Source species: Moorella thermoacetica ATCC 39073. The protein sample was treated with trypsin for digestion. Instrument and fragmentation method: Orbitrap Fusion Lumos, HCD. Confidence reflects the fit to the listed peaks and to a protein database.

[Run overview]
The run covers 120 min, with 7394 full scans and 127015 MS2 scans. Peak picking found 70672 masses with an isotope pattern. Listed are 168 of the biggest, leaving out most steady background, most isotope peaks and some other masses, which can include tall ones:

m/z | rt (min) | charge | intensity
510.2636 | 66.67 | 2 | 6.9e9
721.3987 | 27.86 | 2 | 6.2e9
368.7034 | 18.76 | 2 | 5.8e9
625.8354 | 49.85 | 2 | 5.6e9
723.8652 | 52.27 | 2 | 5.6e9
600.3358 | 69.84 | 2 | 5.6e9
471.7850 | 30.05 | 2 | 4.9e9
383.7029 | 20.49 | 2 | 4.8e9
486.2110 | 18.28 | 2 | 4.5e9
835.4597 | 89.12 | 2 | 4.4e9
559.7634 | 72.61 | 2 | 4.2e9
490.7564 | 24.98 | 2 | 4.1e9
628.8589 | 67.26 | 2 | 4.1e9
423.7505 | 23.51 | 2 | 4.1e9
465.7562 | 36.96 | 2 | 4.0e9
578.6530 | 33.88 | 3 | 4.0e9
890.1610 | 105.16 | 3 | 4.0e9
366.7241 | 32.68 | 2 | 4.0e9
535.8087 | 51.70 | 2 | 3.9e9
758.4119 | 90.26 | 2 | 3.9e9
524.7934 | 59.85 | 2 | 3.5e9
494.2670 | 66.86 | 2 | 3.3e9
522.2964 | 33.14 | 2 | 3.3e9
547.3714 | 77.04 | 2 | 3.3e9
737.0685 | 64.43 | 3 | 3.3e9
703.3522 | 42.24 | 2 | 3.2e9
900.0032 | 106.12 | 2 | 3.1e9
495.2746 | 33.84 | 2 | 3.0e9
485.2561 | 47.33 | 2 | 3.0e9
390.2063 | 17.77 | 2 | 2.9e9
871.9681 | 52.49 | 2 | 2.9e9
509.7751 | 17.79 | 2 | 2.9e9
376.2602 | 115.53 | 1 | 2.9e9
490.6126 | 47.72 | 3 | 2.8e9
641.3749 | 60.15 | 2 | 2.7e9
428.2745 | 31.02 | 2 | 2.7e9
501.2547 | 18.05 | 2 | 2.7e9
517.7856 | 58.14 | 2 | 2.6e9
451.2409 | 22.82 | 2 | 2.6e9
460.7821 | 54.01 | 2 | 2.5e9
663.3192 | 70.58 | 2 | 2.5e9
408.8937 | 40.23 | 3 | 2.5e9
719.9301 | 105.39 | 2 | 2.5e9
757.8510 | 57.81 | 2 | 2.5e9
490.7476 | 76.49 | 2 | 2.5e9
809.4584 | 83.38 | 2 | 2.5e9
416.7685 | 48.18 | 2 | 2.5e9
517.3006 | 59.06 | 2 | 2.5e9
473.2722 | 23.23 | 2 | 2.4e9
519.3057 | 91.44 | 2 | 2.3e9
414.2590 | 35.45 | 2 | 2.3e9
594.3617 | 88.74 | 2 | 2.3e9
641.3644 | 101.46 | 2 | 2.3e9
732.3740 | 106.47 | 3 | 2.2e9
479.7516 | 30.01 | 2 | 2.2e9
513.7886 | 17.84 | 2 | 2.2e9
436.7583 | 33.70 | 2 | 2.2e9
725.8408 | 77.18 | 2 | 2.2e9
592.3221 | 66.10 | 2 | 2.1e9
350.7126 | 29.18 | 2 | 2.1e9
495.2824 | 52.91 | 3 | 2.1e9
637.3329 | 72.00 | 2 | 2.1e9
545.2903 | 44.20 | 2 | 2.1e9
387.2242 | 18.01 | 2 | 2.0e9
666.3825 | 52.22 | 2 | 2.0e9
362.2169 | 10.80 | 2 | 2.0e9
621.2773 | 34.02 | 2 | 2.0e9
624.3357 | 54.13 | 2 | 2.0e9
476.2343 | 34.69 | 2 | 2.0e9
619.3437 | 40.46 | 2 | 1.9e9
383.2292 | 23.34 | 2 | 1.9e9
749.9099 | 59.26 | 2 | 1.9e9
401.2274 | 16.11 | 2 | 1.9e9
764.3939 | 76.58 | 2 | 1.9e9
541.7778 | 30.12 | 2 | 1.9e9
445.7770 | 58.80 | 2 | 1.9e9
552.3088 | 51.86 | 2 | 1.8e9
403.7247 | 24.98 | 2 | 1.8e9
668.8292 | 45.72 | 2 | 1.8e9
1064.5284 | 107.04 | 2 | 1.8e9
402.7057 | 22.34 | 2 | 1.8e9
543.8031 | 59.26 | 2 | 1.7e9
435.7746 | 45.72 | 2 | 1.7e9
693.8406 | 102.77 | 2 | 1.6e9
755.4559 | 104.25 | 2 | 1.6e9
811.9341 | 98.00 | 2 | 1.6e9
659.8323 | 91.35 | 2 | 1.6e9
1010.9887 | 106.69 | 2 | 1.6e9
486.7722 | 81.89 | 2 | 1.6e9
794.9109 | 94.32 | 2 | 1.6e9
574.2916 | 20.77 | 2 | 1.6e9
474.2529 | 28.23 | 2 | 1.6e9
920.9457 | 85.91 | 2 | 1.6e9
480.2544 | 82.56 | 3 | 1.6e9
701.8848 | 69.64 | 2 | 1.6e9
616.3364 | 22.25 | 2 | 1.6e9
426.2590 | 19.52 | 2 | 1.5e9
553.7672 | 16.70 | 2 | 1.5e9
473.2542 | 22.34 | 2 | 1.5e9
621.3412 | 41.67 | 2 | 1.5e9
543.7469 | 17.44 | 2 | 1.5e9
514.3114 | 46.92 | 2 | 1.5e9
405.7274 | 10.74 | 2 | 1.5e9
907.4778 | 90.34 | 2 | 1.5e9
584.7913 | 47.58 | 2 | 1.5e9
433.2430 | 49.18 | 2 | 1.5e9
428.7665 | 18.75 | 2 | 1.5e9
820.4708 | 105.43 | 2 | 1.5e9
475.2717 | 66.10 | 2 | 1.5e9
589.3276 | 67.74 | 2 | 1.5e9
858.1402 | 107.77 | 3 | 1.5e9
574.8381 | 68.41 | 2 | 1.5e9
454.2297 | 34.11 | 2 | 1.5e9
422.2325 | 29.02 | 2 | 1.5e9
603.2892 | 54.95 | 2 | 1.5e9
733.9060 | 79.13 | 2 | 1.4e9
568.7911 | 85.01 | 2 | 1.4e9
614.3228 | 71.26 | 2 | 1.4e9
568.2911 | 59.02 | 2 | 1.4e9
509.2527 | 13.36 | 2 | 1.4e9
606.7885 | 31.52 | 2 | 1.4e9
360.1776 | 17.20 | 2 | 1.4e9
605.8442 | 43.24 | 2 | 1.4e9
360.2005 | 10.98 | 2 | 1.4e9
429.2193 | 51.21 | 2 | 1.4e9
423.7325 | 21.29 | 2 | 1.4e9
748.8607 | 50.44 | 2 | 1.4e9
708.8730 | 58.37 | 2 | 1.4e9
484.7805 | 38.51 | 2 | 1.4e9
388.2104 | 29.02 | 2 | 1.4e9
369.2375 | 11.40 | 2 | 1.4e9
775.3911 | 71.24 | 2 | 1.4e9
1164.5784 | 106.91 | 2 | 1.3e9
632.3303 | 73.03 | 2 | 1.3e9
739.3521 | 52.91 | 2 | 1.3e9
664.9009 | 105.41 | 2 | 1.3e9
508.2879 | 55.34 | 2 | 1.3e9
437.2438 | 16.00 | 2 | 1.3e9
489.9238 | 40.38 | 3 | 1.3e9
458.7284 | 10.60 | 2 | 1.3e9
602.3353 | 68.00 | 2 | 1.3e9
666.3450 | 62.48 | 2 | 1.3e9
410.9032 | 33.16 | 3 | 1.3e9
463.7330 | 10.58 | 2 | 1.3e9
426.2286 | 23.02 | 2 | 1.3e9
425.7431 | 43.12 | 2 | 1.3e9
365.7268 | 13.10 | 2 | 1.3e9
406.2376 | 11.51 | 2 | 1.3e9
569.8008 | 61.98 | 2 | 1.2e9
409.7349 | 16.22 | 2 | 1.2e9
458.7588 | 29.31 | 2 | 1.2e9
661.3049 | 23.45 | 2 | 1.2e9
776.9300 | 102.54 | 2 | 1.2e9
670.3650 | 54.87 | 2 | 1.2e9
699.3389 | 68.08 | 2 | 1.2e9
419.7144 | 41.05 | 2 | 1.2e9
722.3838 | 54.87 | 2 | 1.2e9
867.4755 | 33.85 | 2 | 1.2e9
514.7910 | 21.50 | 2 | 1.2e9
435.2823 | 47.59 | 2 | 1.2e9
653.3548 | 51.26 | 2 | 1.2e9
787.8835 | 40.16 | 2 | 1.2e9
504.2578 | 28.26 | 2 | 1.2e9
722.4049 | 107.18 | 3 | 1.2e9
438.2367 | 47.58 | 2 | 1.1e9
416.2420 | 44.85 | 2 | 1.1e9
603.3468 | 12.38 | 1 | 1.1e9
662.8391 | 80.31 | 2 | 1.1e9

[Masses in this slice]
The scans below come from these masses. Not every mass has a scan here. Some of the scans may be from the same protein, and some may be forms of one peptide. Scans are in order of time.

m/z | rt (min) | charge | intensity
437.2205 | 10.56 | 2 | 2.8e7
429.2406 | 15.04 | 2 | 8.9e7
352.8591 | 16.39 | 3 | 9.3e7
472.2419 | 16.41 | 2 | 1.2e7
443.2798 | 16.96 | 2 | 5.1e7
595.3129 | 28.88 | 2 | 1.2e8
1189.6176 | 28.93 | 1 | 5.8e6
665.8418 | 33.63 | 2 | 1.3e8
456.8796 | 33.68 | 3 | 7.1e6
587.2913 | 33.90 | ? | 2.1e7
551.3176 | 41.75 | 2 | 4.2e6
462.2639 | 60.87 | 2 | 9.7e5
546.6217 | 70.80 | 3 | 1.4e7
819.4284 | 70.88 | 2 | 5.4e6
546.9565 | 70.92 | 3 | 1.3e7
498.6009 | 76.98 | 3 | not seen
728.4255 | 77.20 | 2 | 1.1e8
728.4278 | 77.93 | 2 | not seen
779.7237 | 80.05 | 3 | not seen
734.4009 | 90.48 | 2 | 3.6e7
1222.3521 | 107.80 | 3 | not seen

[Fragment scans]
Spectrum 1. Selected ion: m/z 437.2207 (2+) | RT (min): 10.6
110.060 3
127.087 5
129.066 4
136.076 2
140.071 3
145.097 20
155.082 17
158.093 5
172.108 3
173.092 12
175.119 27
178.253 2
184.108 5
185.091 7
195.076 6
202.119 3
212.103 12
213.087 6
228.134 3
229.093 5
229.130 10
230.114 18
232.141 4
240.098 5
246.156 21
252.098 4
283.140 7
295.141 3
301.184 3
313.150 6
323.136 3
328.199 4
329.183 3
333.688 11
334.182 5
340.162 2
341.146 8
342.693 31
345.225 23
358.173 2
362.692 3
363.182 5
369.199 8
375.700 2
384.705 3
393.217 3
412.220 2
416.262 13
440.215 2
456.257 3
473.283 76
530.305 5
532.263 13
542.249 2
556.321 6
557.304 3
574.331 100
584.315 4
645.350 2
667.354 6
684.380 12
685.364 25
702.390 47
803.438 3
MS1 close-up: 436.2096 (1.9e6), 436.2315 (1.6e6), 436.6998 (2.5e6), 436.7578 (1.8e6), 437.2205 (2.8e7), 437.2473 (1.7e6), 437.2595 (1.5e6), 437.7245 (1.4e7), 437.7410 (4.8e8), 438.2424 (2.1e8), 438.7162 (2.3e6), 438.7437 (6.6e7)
Peaks accounted for:
imm Y	136.076
y(1)-NH3	158.093
y(1)	175.119
b(3)	229.093
y(2)	232.141
y(3)	369.199
y(4)	532.263
y(5)	645.350
Possible peptides:
  GGNIYHGR (0.90)
Probable co-eluting peptide: ATQTGAVAR [z=2] - b(2) 173.092, y(2) 246.156, y(3) 345.225, y(4) 416.262, y(5) 473.283, y(6) 574.331, y(7) 702.390, y(8) 803.438

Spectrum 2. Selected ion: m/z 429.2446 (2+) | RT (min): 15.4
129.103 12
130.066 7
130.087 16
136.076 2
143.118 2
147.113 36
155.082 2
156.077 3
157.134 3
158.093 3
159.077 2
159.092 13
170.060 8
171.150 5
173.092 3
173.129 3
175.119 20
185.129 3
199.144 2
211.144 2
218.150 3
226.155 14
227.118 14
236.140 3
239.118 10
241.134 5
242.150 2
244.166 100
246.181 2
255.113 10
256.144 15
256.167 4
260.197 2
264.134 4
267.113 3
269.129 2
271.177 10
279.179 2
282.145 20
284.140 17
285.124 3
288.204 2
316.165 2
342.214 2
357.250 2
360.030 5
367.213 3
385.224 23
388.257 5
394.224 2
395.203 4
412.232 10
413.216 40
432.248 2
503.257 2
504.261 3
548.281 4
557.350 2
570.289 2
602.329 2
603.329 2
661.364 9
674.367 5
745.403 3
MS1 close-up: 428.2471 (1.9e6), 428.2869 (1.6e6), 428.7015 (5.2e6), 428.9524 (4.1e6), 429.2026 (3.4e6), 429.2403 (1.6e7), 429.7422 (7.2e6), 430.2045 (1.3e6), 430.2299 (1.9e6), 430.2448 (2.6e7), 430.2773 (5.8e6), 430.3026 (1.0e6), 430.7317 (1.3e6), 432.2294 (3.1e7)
Peaks accounted for: none made
Possible peptides: no reliable match

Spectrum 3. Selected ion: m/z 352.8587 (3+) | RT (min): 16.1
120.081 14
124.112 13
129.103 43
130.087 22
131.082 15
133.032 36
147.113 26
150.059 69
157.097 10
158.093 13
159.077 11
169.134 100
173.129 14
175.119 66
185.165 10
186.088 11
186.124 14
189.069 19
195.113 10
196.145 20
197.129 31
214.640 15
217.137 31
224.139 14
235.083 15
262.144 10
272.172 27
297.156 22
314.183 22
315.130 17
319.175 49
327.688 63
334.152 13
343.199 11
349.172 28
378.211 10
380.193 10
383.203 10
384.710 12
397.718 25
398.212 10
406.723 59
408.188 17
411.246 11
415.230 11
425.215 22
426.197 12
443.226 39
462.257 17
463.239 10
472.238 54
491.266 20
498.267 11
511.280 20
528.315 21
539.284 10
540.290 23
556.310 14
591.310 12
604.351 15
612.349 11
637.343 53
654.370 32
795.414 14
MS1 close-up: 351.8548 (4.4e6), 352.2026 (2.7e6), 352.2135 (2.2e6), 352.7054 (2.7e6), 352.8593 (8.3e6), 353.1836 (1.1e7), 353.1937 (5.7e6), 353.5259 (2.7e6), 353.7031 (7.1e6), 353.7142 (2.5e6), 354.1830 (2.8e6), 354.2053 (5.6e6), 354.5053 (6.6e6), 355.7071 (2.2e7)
Peaks accounted for:
y(1)-NH3	158.093
y(1)	175.119
y(3)(2+)	214.640
a(2)	217.137
y(2)	272.172
y(5)-NH3(2+)	319.175
y(5)(2+)	327.688
y(6)(2+)	378.211
internal PER	383.203
y(7)-H2O(2+)	397.718
y(7)-NH3(2+)	398.212
y(7)(2+)	406.723
y(3)-NH3	411.246
y(8)-H2O(2+)	463.239
y(8)(2+)	472.238
y(4)-NH3	540.290
y(5)-NH3	637.343
y(5)	654.370
y(7)-NH3	795.414
Possible peptides:
  LMGTPERPR (0.99)

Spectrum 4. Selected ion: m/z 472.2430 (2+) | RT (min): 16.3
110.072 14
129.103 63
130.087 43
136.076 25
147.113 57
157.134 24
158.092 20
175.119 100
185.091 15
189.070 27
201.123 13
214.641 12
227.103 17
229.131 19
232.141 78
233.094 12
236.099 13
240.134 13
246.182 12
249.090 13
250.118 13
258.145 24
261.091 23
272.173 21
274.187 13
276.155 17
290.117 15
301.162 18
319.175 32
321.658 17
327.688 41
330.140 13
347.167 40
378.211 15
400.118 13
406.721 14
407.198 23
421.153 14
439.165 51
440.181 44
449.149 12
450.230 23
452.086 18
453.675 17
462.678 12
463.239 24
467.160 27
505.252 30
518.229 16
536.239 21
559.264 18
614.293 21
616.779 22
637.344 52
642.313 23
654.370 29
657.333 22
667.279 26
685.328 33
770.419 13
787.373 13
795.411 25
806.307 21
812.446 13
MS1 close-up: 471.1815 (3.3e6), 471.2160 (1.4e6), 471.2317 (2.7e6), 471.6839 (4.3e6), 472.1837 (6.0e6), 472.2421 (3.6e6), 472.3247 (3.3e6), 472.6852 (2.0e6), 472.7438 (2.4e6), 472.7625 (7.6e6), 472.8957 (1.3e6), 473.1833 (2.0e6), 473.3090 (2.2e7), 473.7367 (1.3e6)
Compared with scan 3, the neutral mass is about 113.08 Da lighter. The two peak together, so the shorter may have broken off the longer in the ion source. Recurring here: that scan's y(1), y(2), y(5), y(5)(2+), y(6)(2+) and y(7)(2+).
Peaks accounted for:
y(1)-NH3	158.092
y(1)	175.119
b(2)	189.070
y(2)	272.173
b(3)	290.117
y(5)-NH3(2+)	319.175
y(5)(2+)	327.688
y(6)(2+)	378.211
y(7)(2+)	406.721
precursor-H2O(2+)	463.239
y(5)-NH3	637.344
y(5)	654.370
y(7)-NH3	795.411
y(7)	812.446
Possible peptides:
  MGTPERPR (0.95)

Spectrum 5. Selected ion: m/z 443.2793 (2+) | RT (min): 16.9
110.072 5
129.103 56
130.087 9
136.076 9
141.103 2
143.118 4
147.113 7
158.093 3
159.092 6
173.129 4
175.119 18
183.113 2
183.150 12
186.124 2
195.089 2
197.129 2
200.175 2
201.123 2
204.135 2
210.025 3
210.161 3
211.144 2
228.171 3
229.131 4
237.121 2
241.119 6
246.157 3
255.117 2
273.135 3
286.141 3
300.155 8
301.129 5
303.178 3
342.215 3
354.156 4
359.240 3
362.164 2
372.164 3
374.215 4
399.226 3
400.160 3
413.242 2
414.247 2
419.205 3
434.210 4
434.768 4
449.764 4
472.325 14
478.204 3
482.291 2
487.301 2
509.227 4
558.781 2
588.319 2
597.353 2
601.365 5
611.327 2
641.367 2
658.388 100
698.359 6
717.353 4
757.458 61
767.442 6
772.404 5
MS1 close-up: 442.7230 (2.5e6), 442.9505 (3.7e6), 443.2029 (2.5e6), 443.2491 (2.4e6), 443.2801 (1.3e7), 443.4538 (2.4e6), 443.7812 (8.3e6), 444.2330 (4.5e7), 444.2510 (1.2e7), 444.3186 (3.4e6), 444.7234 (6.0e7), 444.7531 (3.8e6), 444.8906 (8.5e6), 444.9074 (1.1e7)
Peaks accounted for:
y(1)-NH3	158.093
y(1)	175.119
a(2)	200.175
b(2)-H2O	210.161
b(2)-NH3	211.144
b(2)	228.171
y(2)-NH3	229.131
y(2)	246.157
internal VGE	286.141
internal GEL	300.155
y(3)-NH3	342.215
y(3)	359.240
internal VGEL	399.226
internal GELI	413.242
precursor-NH3(2+)	434.768
y(4)	472.325
y(5)	601.365
y(6)-NH3	641.367
y(6)	658.388
y(7)	757.458
Possible peptides:
  KVGELIAR (0.99)

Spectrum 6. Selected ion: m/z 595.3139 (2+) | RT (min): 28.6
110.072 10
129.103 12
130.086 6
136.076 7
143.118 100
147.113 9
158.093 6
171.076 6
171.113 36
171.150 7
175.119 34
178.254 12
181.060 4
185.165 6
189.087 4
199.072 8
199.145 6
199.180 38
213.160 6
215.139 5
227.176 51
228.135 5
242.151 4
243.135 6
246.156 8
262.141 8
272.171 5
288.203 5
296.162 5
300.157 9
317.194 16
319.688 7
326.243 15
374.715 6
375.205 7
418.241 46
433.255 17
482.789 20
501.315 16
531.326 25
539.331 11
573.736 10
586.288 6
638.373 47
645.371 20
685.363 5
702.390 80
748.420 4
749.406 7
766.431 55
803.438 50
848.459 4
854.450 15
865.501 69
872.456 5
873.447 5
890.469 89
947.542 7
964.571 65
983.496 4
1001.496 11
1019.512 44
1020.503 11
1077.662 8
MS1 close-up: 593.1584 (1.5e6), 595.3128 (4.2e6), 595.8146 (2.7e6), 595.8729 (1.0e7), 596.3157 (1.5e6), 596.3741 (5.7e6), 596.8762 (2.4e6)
Peaks accounted for:
a(2)	143.118
y(1)-NH3	158.093
internal ST-H2O	171.076
b(2)	171.113
y(1)	175.119
internal ST	189.087
internal IT	215.139
internal NI	228.135
internal LE	243.135
y(2)	246.156
b(3)	300.157
y(3)	317.194
y(4)	418.241
y(5)	531.326
y(6)	645.371
y(7)-NH3	685.363
y(7)	702.390
y(8)	803.438
y(9)-H2O	872.456
y(9)	890.469
y(10)-H2O	1001.496
y(10)	1019.512
Possible peptides:
  GLESTGNITAAR (0.99)

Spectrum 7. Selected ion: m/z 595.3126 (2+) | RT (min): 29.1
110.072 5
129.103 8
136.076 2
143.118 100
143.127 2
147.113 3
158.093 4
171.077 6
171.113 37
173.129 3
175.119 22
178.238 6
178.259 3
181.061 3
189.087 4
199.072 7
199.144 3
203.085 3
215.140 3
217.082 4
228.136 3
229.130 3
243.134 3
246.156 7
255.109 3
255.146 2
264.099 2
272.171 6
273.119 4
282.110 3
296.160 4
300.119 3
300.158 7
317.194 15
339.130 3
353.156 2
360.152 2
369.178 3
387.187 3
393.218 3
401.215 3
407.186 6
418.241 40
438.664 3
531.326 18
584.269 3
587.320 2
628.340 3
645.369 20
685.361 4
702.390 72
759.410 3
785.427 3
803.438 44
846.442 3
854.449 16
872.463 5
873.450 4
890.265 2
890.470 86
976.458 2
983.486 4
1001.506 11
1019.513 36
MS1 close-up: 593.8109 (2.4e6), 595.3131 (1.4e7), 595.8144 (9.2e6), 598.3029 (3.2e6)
The same precursor as scan 6 and at about the same time. The peaks in common include scan 6's y(3), y(4), y(5), y(6), y(7), y(8), y(9) and y(10).
Peaks accounted for:
a(2)	143.118
y(1)-NH3	158.093
internal ST-H2O	171.077
b(2)	171.113
y(1)	175.119
internal ST	189.087
internal ES-H2O	199.072
internal IT	215.140
internal ES	217.082
internal NI	228.136
y(2)-NH3	229.130
internal LE	243.134
y(2)	246.156
internal TGN-H2O	255.109
internal TGN	273.119
b(3)	300.158
y(3)	317.194
internal STGN	360.152
b(4)-H2O	369.178
b(4)	387.187
y(8)-H2O(2+)	393.218
y(4)-NH3	401.215
y(4)	418.241
y(5)	531.326
y(6)-NH3	628.340
y(6)	645.369
y(7)-NH3	685.361
y(7)	702.390
y(8)-H2O	785.427
y(8)	803.438
y(9)-H2O	872.463
y(9)-NH3	873.450
y(9)	890.470
y(10)-H2O	1001.506
y(10)	1019.513
Possible peptides:
  GLESTGNITAAR (0.99)

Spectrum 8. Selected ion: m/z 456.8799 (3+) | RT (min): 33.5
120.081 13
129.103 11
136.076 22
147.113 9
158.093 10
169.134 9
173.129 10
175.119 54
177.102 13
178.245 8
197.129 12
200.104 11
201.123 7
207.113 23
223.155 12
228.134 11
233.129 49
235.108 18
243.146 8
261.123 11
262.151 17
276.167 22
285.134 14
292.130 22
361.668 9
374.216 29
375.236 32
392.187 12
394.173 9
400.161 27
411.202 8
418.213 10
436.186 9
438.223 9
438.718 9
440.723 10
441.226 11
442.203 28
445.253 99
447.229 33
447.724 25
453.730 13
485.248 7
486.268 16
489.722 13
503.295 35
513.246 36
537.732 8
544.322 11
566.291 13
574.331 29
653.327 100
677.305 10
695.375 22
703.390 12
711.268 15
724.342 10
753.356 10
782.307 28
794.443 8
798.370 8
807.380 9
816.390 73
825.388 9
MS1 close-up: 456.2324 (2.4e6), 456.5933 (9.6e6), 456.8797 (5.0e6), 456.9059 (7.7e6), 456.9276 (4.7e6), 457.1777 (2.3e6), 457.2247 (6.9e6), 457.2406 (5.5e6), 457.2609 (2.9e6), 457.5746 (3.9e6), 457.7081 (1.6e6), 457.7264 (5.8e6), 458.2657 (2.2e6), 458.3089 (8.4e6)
Peaks accounted for: none made
Possible peptides: not identified

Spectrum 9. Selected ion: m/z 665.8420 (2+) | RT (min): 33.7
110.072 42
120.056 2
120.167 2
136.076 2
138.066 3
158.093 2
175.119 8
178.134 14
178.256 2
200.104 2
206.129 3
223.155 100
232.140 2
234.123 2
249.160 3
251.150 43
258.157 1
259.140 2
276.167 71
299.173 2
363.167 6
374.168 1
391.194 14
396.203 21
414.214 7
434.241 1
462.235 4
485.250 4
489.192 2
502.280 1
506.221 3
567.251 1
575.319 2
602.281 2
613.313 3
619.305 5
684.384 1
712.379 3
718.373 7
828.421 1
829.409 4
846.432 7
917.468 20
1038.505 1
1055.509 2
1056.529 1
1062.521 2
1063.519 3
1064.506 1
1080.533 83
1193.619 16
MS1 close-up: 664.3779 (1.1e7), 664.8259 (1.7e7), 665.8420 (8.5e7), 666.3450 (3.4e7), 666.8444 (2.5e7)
Peaks accounted for:
imm H	110.072
imm Y	136.076
y(1)-NH3	158.093
y(1)	175.119
internal AQ	200.104
a(2)	223.155
b(2)	251.150
y(2)-H2O	258.157
y(2)-NH3	259.140
y(2)	276.167
internal AQV	299.173
internal YAQ	363.167
y(3)-NH3	374.168
y(3)	391.194
b(3)-H2O	396.203
b(3)	414.214
b(8)-NH3(2+)	462.235
b(4)	485.250
y(4)-NH3	489.192
y(4)	506.221
y(5)-NH3	602.281
b(5)	613.313
y(5)	619.305
a(6)	684.384
b(6)	712.379
y(6)	718.373
y(7)-H2O	828.421
y(7)-NH3	829.409
y(7)	846.432
y(8)	917.468
b(9)	1055.509
y(9)-H2O	1062.521
y(9)	1080.533
y(10)	1193.619
Possible peptides:
  HIYAQVIDDTR (0.99)

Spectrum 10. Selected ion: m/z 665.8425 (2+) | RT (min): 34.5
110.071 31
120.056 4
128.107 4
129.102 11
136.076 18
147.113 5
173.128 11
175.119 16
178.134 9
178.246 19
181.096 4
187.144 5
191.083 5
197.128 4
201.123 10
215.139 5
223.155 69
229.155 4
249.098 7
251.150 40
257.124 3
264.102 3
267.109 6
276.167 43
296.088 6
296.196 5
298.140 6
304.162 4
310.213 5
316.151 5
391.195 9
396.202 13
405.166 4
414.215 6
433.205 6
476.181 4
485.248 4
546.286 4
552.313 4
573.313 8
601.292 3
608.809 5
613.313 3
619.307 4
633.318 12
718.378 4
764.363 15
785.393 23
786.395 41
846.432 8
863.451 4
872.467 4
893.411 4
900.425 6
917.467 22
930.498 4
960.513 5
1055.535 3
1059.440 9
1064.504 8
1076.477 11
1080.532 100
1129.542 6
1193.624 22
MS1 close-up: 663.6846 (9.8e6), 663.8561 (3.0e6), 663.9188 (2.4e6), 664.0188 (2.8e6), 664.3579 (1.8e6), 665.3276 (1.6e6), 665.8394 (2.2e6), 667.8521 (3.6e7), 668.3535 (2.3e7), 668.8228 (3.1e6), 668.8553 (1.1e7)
The same precursor as scan 9. Shared peaks include that scan's y(2), y(3), y(5), y(6), y(7), y(8), y(9) and y(10).
Peaks accounted for:
imm H	110.071
imm Y	136.076
y(1)	175.119
a(2)	223.155
b(2)	251.150
y(2)	276.167
y(3)	391.195
b(3)-H2O	396.202
b(3)	414.215
b(4)	485.248
y(5)-H2O	601.292
b(5)	613.313
y(5)	619.307
y(6)	718.378
y(7)	846.432
y(8)	917.467
y(9)	1080.532
y(10)	1193.624
Possible peptides:
  HIYAQVIDDTR (0.99)

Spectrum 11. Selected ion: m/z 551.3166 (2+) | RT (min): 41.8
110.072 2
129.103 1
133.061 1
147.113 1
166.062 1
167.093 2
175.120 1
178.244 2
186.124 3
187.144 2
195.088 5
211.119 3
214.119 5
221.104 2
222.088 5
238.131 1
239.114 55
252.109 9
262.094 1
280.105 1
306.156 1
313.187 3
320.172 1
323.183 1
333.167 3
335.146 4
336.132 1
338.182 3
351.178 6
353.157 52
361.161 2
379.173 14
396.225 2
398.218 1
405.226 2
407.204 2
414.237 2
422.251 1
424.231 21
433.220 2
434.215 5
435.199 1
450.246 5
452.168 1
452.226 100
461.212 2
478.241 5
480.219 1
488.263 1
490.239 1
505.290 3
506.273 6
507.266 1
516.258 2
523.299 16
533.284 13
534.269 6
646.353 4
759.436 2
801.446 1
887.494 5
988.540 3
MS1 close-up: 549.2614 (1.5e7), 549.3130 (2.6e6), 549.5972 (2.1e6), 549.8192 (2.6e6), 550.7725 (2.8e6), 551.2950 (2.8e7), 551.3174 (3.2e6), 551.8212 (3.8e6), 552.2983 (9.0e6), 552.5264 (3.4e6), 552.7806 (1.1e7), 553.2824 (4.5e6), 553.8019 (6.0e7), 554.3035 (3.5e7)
Peaks accounted for:
y(1)	175.120
a(2)	187.144
y(6)	646.353
y(7)	759.436
y(9)	887.494
y(10)	988.540
Possible peptides:
  ITGALGEATLR (0.90)

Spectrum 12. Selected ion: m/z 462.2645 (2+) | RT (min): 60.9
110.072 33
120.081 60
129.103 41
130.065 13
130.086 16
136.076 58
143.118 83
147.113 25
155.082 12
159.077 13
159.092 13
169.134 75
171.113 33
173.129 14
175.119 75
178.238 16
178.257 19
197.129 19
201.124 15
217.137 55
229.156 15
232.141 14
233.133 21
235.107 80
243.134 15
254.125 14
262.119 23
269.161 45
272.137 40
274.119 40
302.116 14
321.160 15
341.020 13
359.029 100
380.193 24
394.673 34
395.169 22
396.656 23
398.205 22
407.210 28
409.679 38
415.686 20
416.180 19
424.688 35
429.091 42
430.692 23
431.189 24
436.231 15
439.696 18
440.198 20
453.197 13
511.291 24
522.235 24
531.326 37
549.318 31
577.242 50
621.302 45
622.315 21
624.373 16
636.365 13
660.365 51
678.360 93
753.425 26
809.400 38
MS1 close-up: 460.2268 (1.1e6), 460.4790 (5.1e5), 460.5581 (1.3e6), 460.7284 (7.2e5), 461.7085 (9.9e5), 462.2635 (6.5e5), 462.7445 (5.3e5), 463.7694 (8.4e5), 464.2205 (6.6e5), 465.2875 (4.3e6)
Peaks accounted for:
imm H	110.072
a(2)	143.118
b(2)	171.113
y(2)	269.161
y(3)-H2O	380.193
y(3)	398.205
y(4)	511.291
y(5)	624.373
y(6)	753.425
Possible peptides:
  AVEIIEHL (0.99)
Probable co-eluting peptide: LMEIFNR [z=2] - y(1) 175.119, y(3) 436.231, y(4) 549.318, y(5) 678.360, y(6) 809.400

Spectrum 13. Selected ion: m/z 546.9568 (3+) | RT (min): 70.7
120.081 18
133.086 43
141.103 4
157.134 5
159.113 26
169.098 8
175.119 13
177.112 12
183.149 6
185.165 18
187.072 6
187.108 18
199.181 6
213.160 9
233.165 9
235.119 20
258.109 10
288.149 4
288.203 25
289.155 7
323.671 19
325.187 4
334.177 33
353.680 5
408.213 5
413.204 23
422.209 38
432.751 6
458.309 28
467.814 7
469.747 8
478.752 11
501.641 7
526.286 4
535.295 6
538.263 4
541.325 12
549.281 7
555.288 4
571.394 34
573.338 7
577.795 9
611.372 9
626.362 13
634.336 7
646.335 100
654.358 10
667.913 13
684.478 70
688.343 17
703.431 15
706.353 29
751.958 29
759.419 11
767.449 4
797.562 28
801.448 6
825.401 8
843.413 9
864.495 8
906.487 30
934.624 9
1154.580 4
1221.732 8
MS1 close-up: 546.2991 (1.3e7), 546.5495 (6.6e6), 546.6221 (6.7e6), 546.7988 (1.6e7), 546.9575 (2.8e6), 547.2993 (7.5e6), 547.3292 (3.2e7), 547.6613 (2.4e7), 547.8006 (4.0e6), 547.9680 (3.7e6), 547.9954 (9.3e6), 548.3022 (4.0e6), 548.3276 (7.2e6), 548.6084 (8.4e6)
Peaks accounted for:
y(1)	175.119
b(2)	187.072
b(3)	258.109
y(2)	288.203
y(10)(2+)	577.795
y(11)(2+)	634.336
y(10)	1154.580
Possible peptides:
  ADAIISGDEHLIDLR as its M+1 isotope (0.80)

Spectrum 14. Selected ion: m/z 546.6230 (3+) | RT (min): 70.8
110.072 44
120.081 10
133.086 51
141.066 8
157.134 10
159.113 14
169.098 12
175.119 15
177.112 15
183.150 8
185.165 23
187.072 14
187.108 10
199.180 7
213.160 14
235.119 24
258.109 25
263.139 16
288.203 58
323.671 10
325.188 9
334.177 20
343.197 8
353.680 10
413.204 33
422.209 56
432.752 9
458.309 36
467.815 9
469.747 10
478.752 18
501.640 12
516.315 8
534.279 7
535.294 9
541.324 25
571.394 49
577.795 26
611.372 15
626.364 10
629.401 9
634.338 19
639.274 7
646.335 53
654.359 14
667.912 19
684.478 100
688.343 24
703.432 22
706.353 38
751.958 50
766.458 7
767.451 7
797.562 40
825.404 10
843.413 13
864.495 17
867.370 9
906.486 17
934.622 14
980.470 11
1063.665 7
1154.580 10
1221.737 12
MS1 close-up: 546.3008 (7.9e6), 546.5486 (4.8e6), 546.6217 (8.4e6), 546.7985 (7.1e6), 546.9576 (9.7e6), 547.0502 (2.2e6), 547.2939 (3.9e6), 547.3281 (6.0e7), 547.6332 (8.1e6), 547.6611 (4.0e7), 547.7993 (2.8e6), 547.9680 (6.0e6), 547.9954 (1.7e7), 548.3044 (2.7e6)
Peaks accounted for:
imm H	110.072
y(1)	175.119
b(2)	187.072
b(3)	258.109
y(2)	288.203
y(4)	516.315
y(9)(2+)	534.279
y(10)(2+)	577.795
y(5)	629.401
y(11)(2+)	634.338
y(6)	766.458
y(10)	1154.580
Possible peptides:
  ADAIISGDEHLIDLR (0.99)

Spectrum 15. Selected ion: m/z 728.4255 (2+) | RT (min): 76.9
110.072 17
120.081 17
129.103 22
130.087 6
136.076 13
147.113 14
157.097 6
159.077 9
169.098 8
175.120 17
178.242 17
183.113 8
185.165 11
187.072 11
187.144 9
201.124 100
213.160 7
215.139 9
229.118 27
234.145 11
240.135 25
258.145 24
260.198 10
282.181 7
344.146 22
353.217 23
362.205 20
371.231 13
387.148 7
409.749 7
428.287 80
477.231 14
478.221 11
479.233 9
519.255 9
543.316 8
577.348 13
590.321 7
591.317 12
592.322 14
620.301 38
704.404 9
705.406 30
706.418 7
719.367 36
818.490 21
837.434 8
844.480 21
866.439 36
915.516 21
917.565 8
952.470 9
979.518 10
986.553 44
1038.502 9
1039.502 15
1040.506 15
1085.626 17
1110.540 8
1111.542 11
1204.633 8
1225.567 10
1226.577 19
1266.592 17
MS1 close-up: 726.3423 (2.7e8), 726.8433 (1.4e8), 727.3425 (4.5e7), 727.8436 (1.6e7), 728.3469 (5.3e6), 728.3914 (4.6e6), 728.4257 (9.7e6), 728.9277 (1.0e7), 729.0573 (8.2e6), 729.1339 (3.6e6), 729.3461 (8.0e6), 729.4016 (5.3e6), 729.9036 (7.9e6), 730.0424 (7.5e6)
Peaks accounted for:
a(2)	129.103
y(1)-NH3	130.087
y(1)	147.113
b(2)	157.097
b(3)-H2O	240.135
b(3)	258.145
y(2)	260.198
internal PAL	282.181
b(4)-H2O	353.217
b(4)	371.231
y(4)	428.287
y(5)	543.316
y(8)	844.480
y(9)	915.516
y(10)	986.553
y(11)	1085.626
Possible peptides:
  GVTLVAASTLDPALK (0.99)

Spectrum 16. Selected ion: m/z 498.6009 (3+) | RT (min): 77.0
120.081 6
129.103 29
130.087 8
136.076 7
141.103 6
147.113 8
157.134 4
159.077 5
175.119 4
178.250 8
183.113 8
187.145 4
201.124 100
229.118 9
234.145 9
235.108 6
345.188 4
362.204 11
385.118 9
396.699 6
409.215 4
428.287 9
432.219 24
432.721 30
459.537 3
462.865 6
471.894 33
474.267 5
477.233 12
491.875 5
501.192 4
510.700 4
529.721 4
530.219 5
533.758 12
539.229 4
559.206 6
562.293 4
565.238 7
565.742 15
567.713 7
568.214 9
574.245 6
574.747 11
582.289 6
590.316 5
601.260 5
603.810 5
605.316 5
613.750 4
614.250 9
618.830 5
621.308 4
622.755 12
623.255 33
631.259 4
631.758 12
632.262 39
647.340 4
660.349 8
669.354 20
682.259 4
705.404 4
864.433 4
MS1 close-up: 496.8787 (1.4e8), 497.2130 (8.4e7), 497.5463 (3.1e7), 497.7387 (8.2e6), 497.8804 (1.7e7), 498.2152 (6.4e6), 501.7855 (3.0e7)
Peaks accounted for:
a(2)	129.103
y(1)-NH3	130.087
y(1)	147.113
y(4)	428.287
y(9)(2+)	477.233
y(11)(2+)	562.293
y(12)(2+)	618.830
y(13)-H2O(2+)	660.349
y(13)(2+)	669.354
Possible peptides:
  GVTLVAASTLDPALK and a calcium ion in place of two protons (+37.947 Da), position not fixed by the fragments (0.40)

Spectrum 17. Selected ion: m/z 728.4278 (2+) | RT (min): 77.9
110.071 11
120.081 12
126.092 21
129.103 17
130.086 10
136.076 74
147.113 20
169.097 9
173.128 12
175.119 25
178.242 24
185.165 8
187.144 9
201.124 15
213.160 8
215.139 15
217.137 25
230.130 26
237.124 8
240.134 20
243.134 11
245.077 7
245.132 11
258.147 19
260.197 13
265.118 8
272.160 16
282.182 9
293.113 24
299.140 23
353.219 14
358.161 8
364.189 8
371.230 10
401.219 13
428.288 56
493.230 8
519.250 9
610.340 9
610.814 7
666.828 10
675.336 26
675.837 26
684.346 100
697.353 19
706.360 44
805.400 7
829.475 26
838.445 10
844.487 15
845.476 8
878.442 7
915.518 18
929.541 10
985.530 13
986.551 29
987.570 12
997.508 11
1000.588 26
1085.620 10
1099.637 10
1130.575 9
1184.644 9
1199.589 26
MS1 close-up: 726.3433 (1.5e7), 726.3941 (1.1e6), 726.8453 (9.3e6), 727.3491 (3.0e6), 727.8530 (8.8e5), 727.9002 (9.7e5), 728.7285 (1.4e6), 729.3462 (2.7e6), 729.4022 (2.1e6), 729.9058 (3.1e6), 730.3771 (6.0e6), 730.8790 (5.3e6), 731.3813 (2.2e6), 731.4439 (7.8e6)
Same precursor as scan 15. Recurring here: scan 15's b(4), y(1), y(2), y(4), y(8), y(9), y(10) and y(11).
Peaks accounted for:
a(2)	129.103
y(1)-NH3	130.086
y(1)	147.113
b(3)-H2O	240.134
b(3)	258.147
y(2)	260.197
internal PAL	282.182
b(4)-H2O	353.219
b(4)	371.230
y(4)	428.288
y(8)	844.487
y(9)	915.518
y(10)	986.551
y(11)	1085.620
Possible peptides:
  GVTLVAASTLDPALK (0.99)

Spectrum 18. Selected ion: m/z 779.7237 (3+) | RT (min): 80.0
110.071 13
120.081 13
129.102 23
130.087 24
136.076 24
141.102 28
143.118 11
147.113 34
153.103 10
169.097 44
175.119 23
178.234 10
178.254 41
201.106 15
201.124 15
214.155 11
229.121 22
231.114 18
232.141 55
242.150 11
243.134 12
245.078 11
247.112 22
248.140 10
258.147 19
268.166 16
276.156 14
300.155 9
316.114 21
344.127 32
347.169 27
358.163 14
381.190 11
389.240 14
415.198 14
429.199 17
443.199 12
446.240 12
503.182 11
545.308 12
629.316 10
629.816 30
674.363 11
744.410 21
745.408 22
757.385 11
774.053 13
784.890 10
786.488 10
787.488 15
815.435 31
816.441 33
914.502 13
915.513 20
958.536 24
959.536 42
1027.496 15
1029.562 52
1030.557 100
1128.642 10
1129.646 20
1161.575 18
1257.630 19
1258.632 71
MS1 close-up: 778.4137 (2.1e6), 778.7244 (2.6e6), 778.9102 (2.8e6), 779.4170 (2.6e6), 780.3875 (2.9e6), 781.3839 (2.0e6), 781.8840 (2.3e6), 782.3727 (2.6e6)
Peaks accounted for: none made
Possible peptides: unknown

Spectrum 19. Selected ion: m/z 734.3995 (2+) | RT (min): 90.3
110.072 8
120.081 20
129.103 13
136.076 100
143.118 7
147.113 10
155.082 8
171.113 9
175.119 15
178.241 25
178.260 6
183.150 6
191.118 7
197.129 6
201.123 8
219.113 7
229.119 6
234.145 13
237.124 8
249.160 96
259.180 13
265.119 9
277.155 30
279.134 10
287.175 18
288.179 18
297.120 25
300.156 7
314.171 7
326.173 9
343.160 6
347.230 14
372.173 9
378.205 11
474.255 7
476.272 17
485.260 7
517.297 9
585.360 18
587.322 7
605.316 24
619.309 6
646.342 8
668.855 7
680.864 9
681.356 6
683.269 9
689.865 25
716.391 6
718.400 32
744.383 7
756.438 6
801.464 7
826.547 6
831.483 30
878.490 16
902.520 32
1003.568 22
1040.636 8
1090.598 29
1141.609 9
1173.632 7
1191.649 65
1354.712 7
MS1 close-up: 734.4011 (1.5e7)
Peaks accounted for:
y(1)-H2O	129.103
imm Y	136.076
y(1)	147.113
internal LS	201.123
y(2)	234.145
internal YT-CO	237.124
a(2)	249.160
internal YT	265.119
b(2)	277.155
y(3)	347.230
b(3)	378.205
y(4)	476.272
internal LLEE	485.260
y(11)-H2O(2+)	587.322
y(5)	605.316
b(6)-H2O	619.309
y(12)-H2O(2+)	668.855
y(6)	718.400
y(7)	831.483
y(8)	902.520
y(9)	1003.568
y(10)	1090.598
y(11)-H2O	1173.632
y(11)	1191.649
y(12)	1354.712
Possible peptides:
  LYTSTALLEELSK (0.99)

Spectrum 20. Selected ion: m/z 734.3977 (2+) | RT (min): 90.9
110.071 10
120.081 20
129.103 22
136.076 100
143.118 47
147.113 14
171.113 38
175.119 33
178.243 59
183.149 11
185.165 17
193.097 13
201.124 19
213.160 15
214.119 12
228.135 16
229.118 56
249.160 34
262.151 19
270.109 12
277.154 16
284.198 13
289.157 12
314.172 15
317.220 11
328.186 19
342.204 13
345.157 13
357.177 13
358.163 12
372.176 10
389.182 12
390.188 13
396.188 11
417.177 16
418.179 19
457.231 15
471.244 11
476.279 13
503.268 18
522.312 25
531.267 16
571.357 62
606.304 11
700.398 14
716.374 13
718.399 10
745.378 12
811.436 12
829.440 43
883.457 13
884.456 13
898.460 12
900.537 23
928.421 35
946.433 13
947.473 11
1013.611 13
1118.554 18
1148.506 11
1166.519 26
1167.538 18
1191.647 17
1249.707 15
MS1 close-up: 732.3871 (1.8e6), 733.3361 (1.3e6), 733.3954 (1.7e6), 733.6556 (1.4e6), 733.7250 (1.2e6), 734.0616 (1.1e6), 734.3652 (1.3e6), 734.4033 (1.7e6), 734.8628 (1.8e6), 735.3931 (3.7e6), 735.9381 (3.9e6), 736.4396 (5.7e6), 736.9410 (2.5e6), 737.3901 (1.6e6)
The same precursor as scan 19. Shared peaks include scan 19's b(2), y(1), y(6) and y(11).
Peaks accounted for:
y(1)-H2O	129.103
imm Y	136.076
y(1)	147.113
a(2)	249.160
b(2)	277.154
y(6)	718.399
y(11)	1191.647
Possible peptides:
  LYTSTALLEELSK (0.90)

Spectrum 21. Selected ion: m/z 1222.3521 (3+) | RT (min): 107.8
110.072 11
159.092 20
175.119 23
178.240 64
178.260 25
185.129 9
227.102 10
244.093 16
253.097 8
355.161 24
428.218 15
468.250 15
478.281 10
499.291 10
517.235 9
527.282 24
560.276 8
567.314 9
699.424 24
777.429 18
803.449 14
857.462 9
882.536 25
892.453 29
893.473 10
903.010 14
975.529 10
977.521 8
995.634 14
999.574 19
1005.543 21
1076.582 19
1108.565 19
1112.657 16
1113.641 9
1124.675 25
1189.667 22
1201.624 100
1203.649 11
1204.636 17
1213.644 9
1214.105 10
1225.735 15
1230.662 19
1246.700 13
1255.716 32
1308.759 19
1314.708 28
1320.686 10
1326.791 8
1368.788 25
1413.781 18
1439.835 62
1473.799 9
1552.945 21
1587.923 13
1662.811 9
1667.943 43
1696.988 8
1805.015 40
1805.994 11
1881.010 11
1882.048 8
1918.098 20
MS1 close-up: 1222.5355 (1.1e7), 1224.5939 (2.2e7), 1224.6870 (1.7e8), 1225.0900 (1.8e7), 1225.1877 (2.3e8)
Peaks accounted for:
imm H	110.072
imm W	159.092
y(1)	175.119
internal PEQ	355.161
internal PEQI	468.250
b(5)	478.281
internal PEQIV	567.314
y(6)	699.424
b(8)	803.449
y(8)	975.529
b(10)	999.574
b(19)(2+)	1005.543
y(19)(2+)	1076.582
b(11)	1112.657
y(10)	1201.624
b(12)	1225.735
b(13)-H2O	1308.759
y(11)	1314.708
b(13)	1326.791
y(12)	1413.781
b(16)	1696.988
y(16)	1881.010
Possible peptides:
  VIAGHPDLPVILTWLASPEQIVIPEFEPNVITR as its M+1 isotope (0.99)

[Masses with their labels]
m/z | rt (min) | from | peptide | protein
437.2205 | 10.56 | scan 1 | GGNIYHGR | rplR
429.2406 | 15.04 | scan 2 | unlabelled | -
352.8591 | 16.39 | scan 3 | LMGTPERPR | rplR
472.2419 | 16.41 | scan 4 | MGTPERPR | rplR
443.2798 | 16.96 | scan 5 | KVGELIAR | rplR
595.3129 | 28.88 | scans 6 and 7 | GLESTGNITAAR | rplR
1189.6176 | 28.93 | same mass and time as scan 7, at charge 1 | GLESTGNITAAR | rplR
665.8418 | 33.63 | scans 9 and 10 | HIYAQVIDDTR | rplR
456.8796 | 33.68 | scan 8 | unlabelled | -
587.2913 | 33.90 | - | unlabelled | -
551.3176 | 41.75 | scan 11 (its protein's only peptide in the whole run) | ITGALGEATLR | 4Fe-4S ferredoxin-type domain-containing protein (Q2RIH7) (rests on one peptide)
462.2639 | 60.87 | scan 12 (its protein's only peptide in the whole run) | AVEIIEHL | Transcriptional regulator, MarR family (Q2RGR6) (rests on one peptide)
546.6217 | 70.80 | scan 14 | ADAIISGDEHLIDLR | PIN domain-containing protein (Q2RG19)
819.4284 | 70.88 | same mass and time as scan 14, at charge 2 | ADAIISGDEHLIDLR | PIN domain-containing protein (Q2RG19)
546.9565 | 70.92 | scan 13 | ADAIISGDEHLIDLR as its M+1 isotope (uncertain) | PIN domain-containing protein (Q2RG19), if the peptide is right
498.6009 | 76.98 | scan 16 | GVTLVAASTLDPALK + a calcium ion in place of two protons (+37.947 Da) (site open) (only a guess) | rplR, if the peptide is right
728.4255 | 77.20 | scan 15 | GVTLVAASTLDPALK | rplR
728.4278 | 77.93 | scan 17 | GVTLVAASTLDPALK | rplR
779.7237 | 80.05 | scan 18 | unlabelled | -
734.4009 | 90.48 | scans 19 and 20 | LYTSTALLEELSK | PIN domain-containing protein (Q2RG19)
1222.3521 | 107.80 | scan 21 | VIAGHPDLPVILTWLASPEQIVIPEFEPNVITR as its M+1 isotope | PIN domain-containing protein (Q2RG19)

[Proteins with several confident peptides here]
- Scans 1, 3, 4, 5, 6, 7, 9, 10, 15 and 17: 7 peptides of Large ribosomal subunit protein uL18 (rplR, Q2RFR3). These scans cover residues 22-30, 39-84 and 99-106 of its 121 residues. Scan 16 may belong here too.
- Scans 14, 19, 20 and 21: 3 peptides of PIN domain-containing protein (Moth_2333, Q2RG19). These scans cover residues 35-47, 56-88 and 104-118 of its 137 residues. Scan 13 may belong here too.